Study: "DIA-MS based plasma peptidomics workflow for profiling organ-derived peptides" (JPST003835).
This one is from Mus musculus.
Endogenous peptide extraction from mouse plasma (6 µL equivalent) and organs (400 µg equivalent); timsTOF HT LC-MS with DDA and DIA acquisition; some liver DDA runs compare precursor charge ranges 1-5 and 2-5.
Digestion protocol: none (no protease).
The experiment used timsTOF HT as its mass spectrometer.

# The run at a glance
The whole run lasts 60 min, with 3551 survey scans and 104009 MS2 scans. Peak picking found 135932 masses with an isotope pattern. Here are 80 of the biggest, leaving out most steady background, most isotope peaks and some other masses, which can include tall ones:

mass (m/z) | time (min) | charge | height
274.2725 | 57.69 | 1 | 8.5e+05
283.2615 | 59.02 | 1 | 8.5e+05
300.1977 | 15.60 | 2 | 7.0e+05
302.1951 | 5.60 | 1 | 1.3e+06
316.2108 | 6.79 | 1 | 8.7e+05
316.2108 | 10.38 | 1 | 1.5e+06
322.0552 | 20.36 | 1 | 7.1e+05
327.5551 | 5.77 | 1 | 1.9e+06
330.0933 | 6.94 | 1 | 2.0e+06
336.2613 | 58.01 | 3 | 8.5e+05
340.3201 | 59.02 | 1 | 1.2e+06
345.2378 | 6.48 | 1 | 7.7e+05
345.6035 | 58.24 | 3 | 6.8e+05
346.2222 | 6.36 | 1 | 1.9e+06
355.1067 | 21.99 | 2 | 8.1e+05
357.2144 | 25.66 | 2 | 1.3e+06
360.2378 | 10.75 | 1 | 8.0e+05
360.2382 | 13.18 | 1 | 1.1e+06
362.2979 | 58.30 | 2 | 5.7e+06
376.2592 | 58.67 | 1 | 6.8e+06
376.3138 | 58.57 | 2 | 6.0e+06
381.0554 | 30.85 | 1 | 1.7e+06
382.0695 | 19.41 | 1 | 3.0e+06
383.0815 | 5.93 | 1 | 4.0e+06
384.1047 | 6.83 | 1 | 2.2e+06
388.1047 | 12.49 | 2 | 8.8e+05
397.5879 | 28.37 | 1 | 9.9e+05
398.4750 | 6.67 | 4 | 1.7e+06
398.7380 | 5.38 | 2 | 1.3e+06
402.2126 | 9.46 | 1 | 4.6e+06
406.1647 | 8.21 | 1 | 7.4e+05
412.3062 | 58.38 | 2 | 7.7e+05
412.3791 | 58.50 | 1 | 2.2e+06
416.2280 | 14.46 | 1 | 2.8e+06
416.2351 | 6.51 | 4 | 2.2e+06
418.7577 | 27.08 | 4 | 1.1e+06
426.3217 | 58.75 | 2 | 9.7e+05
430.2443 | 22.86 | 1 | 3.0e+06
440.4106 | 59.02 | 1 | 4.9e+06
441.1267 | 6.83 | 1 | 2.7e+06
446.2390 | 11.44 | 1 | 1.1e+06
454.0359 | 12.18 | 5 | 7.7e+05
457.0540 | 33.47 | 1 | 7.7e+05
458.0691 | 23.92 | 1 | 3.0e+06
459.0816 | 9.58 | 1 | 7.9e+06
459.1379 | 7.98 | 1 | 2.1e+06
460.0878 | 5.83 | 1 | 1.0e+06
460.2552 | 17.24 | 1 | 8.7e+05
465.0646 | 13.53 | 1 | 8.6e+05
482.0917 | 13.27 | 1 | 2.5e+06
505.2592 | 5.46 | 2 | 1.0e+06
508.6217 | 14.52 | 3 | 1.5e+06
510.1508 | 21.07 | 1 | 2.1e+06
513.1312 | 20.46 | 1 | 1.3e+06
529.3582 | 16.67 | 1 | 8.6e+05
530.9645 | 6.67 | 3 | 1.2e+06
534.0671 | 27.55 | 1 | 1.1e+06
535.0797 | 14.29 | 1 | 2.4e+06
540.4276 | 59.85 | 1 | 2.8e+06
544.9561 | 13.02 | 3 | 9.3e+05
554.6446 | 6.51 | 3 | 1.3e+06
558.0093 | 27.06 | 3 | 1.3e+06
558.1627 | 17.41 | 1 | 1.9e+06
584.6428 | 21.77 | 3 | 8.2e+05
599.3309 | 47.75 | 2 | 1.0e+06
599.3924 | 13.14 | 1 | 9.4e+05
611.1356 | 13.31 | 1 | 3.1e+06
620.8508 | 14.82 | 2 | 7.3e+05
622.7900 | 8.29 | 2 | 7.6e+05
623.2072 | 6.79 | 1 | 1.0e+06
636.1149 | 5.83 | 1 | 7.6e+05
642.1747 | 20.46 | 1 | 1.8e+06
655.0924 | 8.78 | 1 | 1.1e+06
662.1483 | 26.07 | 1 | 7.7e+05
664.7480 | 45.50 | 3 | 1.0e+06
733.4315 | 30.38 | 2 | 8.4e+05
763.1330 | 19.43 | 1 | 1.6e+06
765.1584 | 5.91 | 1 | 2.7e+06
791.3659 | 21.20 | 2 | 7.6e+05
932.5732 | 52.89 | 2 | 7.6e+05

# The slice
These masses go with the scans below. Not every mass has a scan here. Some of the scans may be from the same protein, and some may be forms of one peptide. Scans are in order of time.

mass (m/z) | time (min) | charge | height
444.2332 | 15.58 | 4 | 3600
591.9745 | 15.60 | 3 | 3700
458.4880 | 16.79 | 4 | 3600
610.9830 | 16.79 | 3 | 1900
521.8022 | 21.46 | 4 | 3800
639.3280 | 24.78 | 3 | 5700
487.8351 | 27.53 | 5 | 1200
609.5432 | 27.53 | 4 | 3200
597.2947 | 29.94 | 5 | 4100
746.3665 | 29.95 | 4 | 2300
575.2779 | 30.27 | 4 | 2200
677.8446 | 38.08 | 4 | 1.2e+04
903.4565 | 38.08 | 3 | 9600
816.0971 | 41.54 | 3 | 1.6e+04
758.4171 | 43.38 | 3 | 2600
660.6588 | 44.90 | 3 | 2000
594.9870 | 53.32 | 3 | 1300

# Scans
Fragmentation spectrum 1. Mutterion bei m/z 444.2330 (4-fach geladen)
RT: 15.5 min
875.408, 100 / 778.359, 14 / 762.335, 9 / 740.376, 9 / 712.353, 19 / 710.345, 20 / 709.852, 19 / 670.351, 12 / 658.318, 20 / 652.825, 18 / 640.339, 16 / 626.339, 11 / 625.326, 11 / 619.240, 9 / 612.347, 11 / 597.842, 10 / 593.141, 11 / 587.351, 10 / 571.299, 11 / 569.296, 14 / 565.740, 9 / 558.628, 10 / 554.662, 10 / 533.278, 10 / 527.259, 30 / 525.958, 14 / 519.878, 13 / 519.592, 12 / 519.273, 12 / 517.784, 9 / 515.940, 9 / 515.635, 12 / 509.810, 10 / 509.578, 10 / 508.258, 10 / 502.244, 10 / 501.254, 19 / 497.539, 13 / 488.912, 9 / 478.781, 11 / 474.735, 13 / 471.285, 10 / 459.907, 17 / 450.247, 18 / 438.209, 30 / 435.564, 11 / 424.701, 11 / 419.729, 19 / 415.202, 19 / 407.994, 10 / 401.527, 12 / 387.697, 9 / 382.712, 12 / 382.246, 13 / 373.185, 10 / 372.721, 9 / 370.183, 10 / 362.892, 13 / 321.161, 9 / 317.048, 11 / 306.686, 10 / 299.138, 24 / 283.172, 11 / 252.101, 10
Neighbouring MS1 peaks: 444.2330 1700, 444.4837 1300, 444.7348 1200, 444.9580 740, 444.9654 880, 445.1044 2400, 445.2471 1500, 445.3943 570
Likeliest peptide: LNKNGPFKPNYYRY (0.90)
Annotation: 321.16 is y2-NH3 | 435.56 is y10+++ | 438.21 is y6++ | 501.25 is y3 | 652.83 is y10++ | 709.85 is y11++ | 778.36 is y5 | 875.41 is y6

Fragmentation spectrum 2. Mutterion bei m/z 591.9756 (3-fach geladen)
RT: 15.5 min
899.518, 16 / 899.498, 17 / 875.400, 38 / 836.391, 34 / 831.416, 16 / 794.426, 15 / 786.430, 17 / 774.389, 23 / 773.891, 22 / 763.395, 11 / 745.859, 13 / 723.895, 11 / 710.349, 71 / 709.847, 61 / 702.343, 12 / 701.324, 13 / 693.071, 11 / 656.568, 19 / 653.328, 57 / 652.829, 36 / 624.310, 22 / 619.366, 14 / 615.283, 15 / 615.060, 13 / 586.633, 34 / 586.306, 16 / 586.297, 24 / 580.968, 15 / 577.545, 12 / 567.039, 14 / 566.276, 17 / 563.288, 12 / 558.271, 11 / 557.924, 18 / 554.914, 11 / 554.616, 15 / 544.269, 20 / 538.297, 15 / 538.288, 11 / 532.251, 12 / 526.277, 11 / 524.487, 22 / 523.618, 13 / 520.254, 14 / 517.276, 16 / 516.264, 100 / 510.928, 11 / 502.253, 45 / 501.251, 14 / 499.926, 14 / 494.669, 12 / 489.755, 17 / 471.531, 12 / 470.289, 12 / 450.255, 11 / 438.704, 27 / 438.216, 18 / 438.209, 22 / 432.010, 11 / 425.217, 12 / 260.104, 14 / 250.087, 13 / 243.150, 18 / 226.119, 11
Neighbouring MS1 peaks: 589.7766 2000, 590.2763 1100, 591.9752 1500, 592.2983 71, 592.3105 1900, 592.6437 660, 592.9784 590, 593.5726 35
The same neutral mass as scan 1, at another charge and at about the same time. Recurring here: that scan's y3, y6, y6++, y10++ and y11++.
Likeliest peptide: LNKNGPFKPNYYRY (0.99)
Annotation: 438.21 is y6++ | 450.26 is b8++ | 501.25 is y3 | 502.25 is y7++ | 516.26 is y12+++ | 586.30 is parent-NH3+++ | 586.63 is parent-NH3+++ M+1 | 624.31 is y9++ | 652.83 is y10++ | 701.32 is y11-NH3++ | 709.85 is y11++ | 710.35 is b12-NH3++ | 773.89 is y12++ | 774.39 is y12++ M+1 | 875.40 is y6 | 899.52 is b8

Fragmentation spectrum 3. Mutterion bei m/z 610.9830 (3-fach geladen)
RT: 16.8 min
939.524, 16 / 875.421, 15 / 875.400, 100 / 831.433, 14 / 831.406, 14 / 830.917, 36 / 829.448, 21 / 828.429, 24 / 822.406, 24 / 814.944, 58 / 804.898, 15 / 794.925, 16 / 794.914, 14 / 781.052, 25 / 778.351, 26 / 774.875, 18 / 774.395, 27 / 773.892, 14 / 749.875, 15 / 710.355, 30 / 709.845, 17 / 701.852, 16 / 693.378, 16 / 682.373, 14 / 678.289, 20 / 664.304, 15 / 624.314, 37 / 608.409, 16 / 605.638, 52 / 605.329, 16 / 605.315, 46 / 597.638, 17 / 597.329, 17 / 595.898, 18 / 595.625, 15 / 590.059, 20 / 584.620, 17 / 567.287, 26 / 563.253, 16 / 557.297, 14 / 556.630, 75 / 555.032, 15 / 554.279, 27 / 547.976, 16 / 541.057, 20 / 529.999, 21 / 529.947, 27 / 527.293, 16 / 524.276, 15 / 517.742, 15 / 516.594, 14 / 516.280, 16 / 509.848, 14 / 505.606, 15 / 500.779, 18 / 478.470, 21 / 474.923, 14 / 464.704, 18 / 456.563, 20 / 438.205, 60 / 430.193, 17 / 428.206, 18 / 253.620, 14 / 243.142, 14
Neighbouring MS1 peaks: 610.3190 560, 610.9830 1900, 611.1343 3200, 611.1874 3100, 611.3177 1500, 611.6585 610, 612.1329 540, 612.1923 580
Against scan 2, this peptide measures about 57.02 Da heavier. The peaks in common include scan 2's y6, y6++, y9++, y11++ and y12++.
Likeliest peptide: GLNKNGPFKPNYYRY (0.99)
Annotation: 438.21 is y6++ | 527.29 is b5 | 554.28 is y13+++ | 567.29 is b6-NH3 | 624.31 is y9++ | 664.30 is y4 | 709.85 is y11++ | 773.89 is y12++ | 778.35 is y5 | 822.41 is y13-NH3++ | 828.43 is b8 | 830.92 is y13++ | 875.40 is y6

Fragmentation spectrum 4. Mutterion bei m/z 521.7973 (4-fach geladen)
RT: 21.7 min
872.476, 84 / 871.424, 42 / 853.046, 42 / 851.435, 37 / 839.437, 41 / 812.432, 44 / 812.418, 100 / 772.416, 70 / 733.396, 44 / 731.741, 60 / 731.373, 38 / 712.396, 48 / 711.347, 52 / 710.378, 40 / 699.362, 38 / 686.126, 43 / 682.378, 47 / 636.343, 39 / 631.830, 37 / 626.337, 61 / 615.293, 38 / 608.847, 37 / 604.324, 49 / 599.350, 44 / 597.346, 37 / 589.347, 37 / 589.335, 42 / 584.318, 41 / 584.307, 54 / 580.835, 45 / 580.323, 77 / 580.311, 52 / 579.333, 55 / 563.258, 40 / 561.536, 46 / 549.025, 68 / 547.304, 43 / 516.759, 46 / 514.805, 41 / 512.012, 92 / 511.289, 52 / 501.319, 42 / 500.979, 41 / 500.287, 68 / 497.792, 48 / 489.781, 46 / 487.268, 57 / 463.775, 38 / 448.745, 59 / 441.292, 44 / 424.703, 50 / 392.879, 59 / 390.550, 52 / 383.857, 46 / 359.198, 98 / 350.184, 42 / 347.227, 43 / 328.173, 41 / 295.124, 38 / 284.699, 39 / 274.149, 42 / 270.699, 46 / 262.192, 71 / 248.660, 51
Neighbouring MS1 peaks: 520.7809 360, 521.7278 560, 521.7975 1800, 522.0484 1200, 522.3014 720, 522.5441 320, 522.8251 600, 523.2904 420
Likeliest peptide: KIRGIVEESVTGVHRLYQ (0.90)
Annotation: 284.70 is b5++ | 350.18 is y5-NH3++ | 487.27 is y8++ | 497.79 is b9-H2O++ | 579.33 is y4 | 580.31 is y10++ | 699.36 is y5-NH3 | 872.48 is y7

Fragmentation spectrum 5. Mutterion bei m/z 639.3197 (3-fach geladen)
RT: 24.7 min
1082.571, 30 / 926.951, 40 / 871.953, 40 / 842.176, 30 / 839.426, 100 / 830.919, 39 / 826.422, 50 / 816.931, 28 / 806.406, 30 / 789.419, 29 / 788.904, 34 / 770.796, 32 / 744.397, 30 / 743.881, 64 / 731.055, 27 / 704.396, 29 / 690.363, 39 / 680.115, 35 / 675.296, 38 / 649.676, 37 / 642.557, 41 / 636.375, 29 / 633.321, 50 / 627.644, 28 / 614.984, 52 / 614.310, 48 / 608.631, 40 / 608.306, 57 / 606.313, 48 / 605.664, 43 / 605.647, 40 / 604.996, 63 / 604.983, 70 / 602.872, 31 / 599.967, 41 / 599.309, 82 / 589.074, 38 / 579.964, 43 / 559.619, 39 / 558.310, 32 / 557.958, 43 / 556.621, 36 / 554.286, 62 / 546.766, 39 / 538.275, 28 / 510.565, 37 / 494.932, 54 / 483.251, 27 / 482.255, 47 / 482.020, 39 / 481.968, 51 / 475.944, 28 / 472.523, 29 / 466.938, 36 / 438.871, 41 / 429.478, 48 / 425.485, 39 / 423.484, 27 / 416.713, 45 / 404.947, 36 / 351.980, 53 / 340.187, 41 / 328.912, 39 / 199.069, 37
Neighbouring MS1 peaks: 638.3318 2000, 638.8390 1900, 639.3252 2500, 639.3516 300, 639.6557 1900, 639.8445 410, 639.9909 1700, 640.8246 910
Likeliest peptide: [+42.0106]-MQKYEKLEKIGEGTYG (0.90)
Annotation: 482.26 is b7++ | 546.77 is b8++ | 633.32 is parent-H2O+++ | 743.88 is y13++ | 788.90 is b13++ | 806.41 is y8-H2O | 830.92 is b14-NH3++ | 839.43 is b14++ | 871.95 is y15++

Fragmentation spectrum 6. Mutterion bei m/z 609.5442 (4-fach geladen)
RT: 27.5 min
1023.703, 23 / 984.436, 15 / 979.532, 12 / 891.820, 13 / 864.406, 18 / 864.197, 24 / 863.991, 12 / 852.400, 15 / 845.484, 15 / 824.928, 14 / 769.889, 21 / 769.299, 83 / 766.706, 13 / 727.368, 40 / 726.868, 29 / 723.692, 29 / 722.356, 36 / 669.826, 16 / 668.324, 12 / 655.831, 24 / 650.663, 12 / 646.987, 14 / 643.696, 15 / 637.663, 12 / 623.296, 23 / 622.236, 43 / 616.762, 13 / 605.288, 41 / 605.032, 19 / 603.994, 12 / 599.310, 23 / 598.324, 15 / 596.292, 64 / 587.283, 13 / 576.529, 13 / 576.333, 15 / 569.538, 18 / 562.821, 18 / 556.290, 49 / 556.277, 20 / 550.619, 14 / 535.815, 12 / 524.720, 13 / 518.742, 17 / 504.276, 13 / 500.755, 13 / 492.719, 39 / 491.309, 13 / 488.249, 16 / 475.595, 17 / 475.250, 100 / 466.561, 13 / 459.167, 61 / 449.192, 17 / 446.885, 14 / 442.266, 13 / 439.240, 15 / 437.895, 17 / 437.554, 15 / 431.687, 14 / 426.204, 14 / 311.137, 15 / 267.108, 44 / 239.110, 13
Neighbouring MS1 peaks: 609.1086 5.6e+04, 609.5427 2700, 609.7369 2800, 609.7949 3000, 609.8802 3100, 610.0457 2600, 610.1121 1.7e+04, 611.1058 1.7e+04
Likeliest peptide: HETETPRPKDFLSKFYMGHD (0.99)
Annotation: 239.11 is a2 | 267.11 is b2 | 311.14 is internal-FY | 426.20 is b7++ | 446.89 is b11+++ | 449.19 is y7++ | 459.17 is y4 | 488.25 is internal-PKDF | 492.72 is y8++ | 556.29 is b14+++ | 587.28 is b10-H2O++ | 596.29 is b10++ | 605.03 is parent-H2O++++ | 605.29 is parent-NH3++++ | 622.24 is y5 | 646.99 is y16+++ | 669.83 is b11++ | 722.36 is b18+++ | 723.69 is y18+++ | 766.71 is y19+++ | 769.30 is y6 | 769.89 is b13++ | 824.93 is b14-H2O++ | 984.44 is y8

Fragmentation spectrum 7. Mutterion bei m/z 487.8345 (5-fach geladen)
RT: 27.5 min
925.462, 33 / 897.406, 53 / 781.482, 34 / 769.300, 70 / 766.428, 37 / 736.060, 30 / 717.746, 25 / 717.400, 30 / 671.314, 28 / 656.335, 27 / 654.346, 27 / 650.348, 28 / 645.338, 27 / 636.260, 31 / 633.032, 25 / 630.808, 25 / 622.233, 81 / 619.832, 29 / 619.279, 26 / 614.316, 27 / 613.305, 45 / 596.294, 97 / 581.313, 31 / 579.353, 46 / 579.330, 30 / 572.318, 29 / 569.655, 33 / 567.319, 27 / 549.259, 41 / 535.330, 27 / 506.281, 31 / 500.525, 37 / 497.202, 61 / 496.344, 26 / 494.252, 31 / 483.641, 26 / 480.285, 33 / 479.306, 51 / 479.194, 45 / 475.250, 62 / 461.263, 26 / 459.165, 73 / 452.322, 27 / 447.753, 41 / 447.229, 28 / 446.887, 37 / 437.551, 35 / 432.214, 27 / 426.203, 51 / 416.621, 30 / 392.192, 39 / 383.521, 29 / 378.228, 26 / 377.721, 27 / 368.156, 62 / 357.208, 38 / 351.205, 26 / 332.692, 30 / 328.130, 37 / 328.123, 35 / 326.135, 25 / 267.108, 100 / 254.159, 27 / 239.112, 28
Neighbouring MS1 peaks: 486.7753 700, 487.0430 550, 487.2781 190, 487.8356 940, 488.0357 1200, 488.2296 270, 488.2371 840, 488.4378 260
Same neutral mass as scan 6, at another charge and at about the same time. The peaks in common include scan 6's b2, b7++, b10++, b11+++, y4, y5 and y6.
Likeliest peptide: HETETPRPKDFLSKFYMGHD (0.99)
Annotation: 239.11 is a2 | 267.11 is b2 | 328.12 is y3 | 368.16 is b3 | 426.20 is b7++ | 446.89 is b11+++ | 459.17 is y4 | 479.19 is b4-H2O | 479.31 is internal-PRPK | 497.20 is b4 | 549.26 is y9++ | 596.29 is b10++ | 613.31 is y15+++ | 622.23 is y5 | 769.30 is y6 | 897.41 is y7

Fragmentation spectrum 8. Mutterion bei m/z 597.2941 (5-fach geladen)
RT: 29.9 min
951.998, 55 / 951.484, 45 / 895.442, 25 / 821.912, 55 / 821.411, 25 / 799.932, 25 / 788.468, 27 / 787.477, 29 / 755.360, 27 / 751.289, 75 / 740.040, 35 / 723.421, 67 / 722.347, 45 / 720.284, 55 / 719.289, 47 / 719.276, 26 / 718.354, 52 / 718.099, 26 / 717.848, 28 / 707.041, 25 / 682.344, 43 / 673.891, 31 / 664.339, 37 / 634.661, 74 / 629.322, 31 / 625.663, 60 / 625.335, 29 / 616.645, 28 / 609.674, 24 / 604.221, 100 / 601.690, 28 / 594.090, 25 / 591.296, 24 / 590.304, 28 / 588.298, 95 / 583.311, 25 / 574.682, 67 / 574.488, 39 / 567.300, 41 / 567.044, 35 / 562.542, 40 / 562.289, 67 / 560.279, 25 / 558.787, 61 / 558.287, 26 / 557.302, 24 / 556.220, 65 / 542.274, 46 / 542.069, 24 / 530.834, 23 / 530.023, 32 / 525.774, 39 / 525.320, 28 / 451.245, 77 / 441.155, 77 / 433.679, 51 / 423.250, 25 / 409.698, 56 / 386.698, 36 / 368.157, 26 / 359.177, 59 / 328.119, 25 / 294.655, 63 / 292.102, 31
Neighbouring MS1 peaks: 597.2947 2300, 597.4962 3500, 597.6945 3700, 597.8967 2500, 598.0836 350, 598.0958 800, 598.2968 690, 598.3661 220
Likeliest peptide: RFFHETETPRPKDFLSKFYMGHDP (0.90)
Annotation: 294.66 is b4++ | 359.18 is b5++ | 368.16 is y3 | 409.70 is b6++ | 423.25 is a3 | 433.68 is y7++ | 441.16 is internal-MGHD | 451.25 is b3 | 556.22 is y5 | 588.30 is b4 | 634.66 is b15+++ | 719.28 is y6 | 722.35 is y18+++ | 821.41 is b13++ | 951.48 is b15++

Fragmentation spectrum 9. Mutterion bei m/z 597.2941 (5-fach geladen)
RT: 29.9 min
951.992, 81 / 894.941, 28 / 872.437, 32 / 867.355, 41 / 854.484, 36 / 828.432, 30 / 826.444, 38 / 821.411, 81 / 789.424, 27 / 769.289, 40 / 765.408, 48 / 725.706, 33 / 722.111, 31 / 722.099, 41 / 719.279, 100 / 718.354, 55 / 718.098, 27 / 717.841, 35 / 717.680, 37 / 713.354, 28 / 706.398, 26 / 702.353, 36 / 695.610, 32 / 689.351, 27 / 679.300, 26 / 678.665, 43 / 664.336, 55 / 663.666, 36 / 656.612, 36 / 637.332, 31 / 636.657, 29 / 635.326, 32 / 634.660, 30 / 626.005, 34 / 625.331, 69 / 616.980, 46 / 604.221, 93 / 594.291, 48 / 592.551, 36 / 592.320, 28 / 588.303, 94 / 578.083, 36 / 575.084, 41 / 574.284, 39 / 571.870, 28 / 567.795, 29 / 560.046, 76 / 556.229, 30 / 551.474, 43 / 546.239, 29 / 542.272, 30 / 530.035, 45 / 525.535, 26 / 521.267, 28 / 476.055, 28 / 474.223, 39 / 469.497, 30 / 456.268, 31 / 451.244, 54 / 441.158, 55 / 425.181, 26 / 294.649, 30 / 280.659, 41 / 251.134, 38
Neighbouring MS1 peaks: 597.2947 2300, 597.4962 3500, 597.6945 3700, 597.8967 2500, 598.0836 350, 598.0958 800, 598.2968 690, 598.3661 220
Same precursor as scan 8 and at about the same time. Shared peaks include scan 8's b3, b4, b13++, b15+++, y5 and y6.
Likeliest peptide: RFFHETETPRPKDFLSKFYMGHDP (0.90)
Annotation: 425.18 is y4 | 441.16 is internal-MGHD | 451.24 is b3 | 474.22 is b7++ | 556.23 is y5 | 588.30 is b4 | 634.66 is b15+++ | 663.67 is b16+++ | 719.28 is y6 | 821.41 is b13++ | 872.44 is b21+++ | 894.94 is b14++

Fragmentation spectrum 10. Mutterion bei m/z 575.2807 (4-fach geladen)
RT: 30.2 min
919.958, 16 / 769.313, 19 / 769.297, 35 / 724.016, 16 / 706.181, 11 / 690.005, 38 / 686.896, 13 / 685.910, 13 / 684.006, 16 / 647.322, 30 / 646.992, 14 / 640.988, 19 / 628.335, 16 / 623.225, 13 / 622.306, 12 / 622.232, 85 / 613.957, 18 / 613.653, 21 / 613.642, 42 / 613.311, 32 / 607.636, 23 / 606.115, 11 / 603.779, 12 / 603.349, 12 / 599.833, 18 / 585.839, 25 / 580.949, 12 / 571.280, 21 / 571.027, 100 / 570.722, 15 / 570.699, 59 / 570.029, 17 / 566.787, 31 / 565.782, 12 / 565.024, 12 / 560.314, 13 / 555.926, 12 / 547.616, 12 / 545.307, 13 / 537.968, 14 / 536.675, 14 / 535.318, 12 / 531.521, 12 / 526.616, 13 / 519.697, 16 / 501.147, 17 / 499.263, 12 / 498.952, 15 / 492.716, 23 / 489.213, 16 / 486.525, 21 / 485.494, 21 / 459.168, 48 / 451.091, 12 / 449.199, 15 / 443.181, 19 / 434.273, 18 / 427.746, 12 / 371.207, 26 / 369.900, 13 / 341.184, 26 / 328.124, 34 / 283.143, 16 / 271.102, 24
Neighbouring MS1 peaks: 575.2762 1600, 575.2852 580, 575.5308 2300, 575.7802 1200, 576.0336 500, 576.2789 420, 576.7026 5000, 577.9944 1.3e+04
Compared with scan 7, this peptide measures about 137.04 Da lighter. The peaks in common include scan 7's y3, y4, y5, y6 and y15+++.
Likeliest peptide: ETETPRPKDFLSKFYMGHD (0.99)
Annotation: 271.10 is y2 | 328.12 is y3 | 341.18 is internal-PKD | 443.18 is b4-H2O | 449.20 is y7++ | 459.17 is y4 | 485.49 is y16++++ | 492.72 is y8++ | 571.03 is parent-NH3++++ | 571.28 is parent-NH3++++ M+1 | 580.95 is y14+++ | 613.31 is y15+++ | 613.64 is y15+++ M+1 | 622.23 is y5 | 646.99 is y16+++ | 647.32 is y16+++ M+1 | 690.01 is y17+++ | 769.30 is y6

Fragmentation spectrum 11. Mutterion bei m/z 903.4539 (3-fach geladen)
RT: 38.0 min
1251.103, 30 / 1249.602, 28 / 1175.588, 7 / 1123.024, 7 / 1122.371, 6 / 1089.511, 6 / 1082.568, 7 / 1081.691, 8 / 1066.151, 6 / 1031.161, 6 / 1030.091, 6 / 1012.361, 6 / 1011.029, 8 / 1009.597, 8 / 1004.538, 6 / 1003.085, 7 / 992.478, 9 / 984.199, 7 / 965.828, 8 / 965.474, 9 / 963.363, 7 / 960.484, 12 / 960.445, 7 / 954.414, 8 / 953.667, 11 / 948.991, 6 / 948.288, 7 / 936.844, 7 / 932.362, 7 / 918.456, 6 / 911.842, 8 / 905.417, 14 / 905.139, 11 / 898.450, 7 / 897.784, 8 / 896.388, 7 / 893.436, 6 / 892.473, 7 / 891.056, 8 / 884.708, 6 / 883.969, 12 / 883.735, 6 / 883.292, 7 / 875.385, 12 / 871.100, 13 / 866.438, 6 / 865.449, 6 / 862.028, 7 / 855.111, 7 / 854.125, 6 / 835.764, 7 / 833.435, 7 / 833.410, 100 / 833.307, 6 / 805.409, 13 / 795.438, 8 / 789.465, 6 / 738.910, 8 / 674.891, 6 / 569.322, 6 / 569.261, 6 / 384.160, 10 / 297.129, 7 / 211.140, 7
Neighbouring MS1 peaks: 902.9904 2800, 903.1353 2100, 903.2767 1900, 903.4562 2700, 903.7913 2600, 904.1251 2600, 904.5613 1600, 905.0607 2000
Likeliest peptide: PLPGVGEELKQAKEIEDAEKYSFM (0.90)
Annotation: 211.14 is b2 | 297.13 is y2 | 384.16 is y3 | 738.91 is b14++ | 795.44 is b15++ | 871.10 is y23+++ | 875.39 is y7 | 892.47 is b9 | 897.78 is parent-NH3+++ | 965.47 is y16++ | 1123.02 is y19++ | 1249.60 is y22++

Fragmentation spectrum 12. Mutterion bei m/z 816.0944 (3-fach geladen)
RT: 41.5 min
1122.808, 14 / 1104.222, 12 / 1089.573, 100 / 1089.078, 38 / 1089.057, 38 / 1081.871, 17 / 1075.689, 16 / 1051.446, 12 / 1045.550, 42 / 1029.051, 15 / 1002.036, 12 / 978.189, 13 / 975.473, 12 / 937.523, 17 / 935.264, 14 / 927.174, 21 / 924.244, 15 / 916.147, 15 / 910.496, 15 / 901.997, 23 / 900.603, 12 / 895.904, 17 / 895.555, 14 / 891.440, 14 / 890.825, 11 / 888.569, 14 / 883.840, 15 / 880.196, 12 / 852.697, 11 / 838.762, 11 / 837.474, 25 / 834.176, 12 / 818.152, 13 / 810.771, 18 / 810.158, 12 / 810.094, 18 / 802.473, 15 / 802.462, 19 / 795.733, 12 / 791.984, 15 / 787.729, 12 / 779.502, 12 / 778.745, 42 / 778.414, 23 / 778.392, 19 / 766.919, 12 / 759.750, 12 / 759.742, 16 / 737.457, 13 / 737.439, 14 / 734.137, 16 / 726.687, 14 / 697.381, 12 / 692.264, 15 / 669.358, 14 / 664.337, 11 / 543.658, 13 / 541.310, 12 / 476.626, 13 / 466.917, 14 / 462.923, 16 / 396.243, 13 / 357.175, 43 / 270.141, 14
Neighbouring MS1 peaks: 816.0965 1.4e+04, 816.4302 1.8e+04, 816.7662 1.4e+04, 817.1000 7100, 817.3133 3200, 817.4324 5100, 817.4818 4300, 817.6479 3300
Likeliest peptide: [+42.0106]-AGVSSEAEAEALAAARERSRLFL (0.90)
Annotation: 270.14 is b3 | 357.18 is b4 | 396.24 is y6++ | 737.44 is y13++ | 778.41 is y22+++ | 778.75 is y22+++ M+1 | 810.09 is parent-H2O+++ | 837.47 is y15++ | 902.00 is y16++ | 937.52 is y17++ | 1002.04 is y18++ | 1045.55 is y19++ | 1089.08 is y20++

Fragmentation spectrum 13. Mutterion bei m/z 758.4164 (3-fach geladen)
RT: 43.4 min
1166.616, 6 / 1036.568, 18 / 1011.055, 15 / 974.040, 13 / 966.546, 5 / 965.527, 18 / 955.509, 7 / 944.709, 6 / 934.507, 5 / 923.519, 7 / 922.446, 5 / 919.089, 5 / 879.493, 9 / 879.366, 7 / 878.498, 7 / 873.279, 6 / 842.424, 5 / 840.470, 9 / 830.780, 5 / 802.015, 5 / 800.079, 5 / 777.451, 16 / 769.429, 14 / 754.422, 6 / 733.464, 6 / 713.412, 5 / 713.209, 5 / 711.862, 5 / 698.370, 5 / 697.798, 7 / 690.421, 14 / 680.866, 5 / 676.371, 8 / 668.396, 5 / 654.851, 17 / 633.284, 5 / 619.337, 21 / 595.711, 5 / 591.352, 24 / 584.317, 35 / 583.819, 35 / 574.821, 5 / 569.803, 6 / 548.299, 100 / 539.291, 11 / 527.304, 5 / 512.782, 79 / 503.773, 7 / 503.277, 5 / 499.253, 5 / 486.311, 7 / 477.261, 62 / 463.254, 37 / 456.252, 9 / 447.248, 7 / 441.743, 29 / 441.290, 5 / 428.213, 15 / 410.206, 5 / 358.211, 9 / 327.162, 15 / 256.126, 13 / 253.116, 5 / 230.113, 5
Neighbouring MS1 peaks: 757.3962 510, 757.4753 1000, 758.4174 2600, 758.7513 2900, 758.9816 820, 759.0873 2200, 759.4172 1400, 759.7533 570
Likeliest peptide: [+42.0106]-AAAATGLRQAAAAAASTSVKPIFS (0.99)
Annotation: 230.11 is internal-ATG | 253.12 is y2 | 256.13 is b3 | 327.16 is b4 | 358.21 is internal-PIF | 410.21 is b5-H2O | 428.21 is b5 | 441.74 is b9++ | 463.25 is y4 | 477.26 is b10++ | 486.31 is internal-KPIF | 503.77 is b11-H2O++ | 512.78 is b11++ | 539.29 is b12-H2O++ | 548.30 is b12++ | 574.82 is b13-H2O++ | 583.82 is b13++ | 584.32 is b13++ M+1 | 591.35 is y5 | 619.34 is b14++ | 654.85 is b15++ | 690.42 is y6 | 698.37 is b16++ | 754.42 is b8 | 777.45 is y7 | 878.50 is y8 | 923.52 is y19++ | 965.53 is y9 | 974.04 is y20++ | 1011.06 is b22++ | 1036.57 is y10 | 1166.62 is b13

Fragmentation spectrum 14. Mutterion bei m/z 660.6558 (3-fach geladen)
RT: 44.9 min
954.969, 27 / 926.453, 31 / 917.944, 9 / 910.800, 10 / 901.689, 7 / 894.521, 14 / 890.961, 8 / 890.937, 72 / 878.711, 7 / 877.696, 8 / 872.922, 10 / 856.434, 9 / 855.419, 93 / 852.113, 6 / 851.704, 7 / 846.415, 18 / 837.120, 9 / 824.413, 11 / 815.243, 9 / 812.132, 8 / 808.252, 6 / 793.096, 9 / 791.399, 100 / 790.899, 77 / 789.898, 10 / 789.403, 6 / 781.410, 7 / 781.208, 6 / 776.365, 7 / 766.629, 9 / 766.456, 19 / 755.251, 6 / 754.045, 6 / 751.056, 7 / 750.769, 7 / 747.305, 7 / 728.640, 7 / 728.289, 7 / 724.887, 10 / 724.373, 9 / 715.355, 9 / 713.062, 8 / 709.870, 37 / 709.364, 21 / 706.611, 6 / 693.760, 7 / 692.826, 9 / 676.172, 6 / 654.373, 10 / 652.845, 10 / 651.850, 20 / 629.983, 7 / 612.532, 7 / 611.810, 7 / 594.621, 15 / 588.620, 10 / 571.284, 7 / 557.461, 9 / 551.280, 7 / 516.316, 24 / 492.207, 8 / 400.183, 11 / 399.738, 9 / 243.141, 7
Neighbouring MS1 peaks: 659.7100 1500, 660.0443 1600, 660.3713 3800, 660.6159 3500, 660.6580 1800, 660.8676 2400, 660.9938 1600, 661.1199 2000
Likeliest peptide: AGAAEYDNFFQHLRLLD (0.99)
Annotation: 400.18 is b5 | 516.32 is y4 | 651.85 is y10++ | 709.36 is y11++ | 766.46 is y6 | 790.90 is y12++ | 791.40 is y12++ M+1 | 846.42 is y13-H2O++ | 855.42 is y13++ | 890.94 is y14++ | 894.52 is y7 | 917.94 is y15-NH3++ | 926.45 is y15++ | 954.97 is y16++

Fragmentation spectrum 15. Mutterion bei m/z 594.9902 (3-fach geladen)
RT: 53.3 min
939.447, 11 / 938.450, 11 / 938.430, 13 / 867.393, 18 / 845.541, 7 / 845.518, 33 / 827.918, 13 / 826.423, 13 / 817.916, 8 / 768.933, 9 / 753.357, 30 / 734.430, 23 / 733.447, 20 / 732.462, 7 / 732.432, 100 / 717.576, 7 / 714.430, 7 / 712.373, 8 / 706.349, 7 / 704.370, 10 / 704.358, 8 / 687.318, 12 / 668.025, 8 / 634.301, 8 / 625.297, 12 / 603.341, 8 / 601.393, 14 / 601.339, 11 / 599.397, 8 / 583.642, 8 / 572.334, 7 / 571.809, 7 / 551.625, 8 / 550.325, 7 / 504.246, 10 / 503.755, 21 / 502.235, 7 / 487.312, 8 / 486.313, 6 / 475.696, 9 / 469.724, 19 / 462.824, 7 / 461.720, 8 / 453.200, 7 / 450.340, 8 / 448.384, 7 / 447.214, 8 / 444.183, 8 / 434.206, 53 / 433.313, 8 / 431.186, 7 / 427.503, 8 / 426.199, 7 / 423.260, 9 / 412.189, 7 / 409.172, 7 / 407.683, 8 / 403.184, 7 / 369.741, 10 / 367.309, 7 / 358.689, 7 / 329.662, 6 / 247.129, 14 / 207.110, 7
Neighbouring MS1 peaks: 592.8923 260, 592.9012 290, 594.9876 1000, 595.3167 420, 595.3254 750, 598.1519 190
Likeliest peptide: SFKFDQNAIMKILDL (0.99)
Annotation: 207.11 is a2 | 247.13 is y2 | 423.26 is y7++ | 434.21 is b7++ | 469.72 is b8++ | 486.31 is internal-IMKI | 601.39 is y5 | 625.30 is b5 | 712.37 is b12++ | 714.43 is y6-H2O | 732.43 is y6 | 753.36 is b6 | 817.92 is b14-NH3++ | 826.42 is b14++ | 845.52 is y7 | 867.39 is b7 | 938.43 is b8

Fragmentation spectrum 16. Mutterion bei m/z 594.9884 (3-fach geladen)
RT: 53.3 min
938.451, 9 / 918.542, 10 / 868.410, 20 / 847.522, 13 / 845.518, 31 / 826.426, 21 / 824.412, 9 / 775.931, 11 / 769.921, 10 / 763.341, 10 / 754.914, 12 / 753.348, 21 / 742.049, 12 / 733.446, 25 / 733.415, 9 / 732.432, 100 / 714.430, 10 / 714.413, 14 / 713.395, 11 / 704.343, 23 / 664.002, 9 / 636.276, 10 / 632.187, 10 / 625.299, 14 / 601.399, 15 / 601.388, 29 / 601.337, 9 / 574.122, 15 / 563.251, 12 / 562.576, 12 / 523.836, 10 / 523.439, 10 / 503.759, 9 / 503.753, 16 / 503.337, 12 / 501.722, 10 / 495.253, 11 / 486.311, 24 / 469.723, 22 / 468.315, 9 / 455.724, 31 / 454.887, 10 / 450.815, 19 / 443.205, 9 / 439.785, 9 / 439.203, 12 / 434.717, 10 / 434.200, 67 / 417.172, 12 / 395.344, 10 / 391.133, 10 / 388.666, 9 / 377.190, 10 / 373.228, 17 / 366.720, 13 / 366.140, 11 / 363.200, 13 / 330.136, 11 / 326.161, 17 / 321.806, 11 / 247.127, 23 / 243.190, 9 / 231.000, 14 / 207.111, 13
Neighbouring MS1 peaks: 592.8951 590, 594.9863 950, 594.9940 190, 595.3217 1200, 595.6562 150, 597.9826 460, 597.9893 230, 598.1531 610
Same precursor as scan 15 and at about the same time. Shared peaks include scan 15's b7++, b8, b8++, b14++, y2, y5, y6 and y7.
Likeliest peptide: SFKFDQNAIMKILDL (0.99)
Annotation: 207.11 is a2 | 247.13 is y2 | 363.20 is b3 | 366.72 is y6++ | 373.23 is internal-IMK | 434.20 is b7++ | 469.72 is b8++ | 486.31 is internal-IMKI | 601.39 is y5 | 625.30 is b5 | 714.43 is y6-H2O | 732.43 is y6 | 753.35 is b6 | 826.43 is b14++ | 845.52 is y7 | 938.45 is b8

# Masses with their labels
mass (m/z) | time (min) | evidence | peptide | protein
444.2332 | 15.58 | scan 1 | LNKNGPFKPNYYRY | Ahcyl1 (or a close relative)
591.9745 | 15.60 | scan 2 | LNKNGPFKPNYYRY | Ahcyl1 (or a close relative)
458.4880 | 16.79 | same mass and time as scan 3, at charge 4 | GLNKNGPFKPNYYRY | Ahcyl1 (or a close relative)
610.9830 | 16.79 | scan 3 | GLNKNGPFKPNYYRY | Ahcyl1 (or a close relative)
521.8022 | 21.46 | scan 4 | KIRGIVEESVTGVHRLYQ | Ahcyl1
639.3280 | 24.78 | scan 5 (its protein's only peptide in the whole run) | [+42.0106]-MQKYEKLEKIGEGTYG | Cdk5 (rests on one peptide)
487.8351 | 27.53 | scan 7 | HETETPRPKDFLSKFYMGHD | Ndufa6
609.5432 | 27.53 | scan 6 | HETETPRPKDFLSKFYMGHD | Ndufa6
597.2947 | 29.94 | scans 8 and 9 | RFFHETETPRPKDFLSKFYMGHDP | Ndufa6
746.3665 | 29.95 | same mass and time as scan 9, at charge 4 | RFFHETETPRPKDFLSKFYMGHDP | Ndufa6
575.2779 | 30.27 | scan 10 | ETETPRPKDFLSKFYMGHD | Ndufa6
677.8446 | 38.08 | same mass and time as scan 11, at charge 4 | PLPGVGEELKQAKEIEDAEKYSFM | Ahcyl1
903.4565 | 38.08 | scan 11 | PLPGVGEELKQAKEIEDAEKYSFM | Ahcyl1
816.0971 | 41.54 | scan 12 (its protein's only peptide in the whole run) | [+42.0106]-AGVSSEAEAEALAAARERSRLFL | Trp53rkb (rests on one peptide)
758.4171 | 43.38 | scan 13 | [+42.0106]-AAAATGLRQAAAAAASTSVKPIFS | Ndufa6
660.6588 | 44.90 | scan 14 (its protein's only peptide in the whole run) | AGAAEYDNFFQHLRLLD | Clasp1 (rests on one peptide)
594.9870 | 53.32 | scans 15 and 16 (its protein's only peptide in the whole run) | SFKFDQNAIMKILDL | Dcp2 (rests on one peptide)

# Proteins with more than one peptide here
- Scans 1, 2, 3, 4 and 11: 4 peptides of S-adenosylhomocysteine hydrolase-like protein 1 (Ahcyl1, Q80SW1). These scans cover residues 8-31, 247-264 and 516-530 of its 530 residues. 2 of the peptides could also come from a close relative.
- Scans 6, 7, 8, 9, 10 and 13: 4 peptides of NADH dehydrogenase [ubiquinone] 1 alpha subcomplex subunit 6 (Ndufa6, Q9CQZ5). These scans cover residues 2-25 and 108-131 of its 131 residues.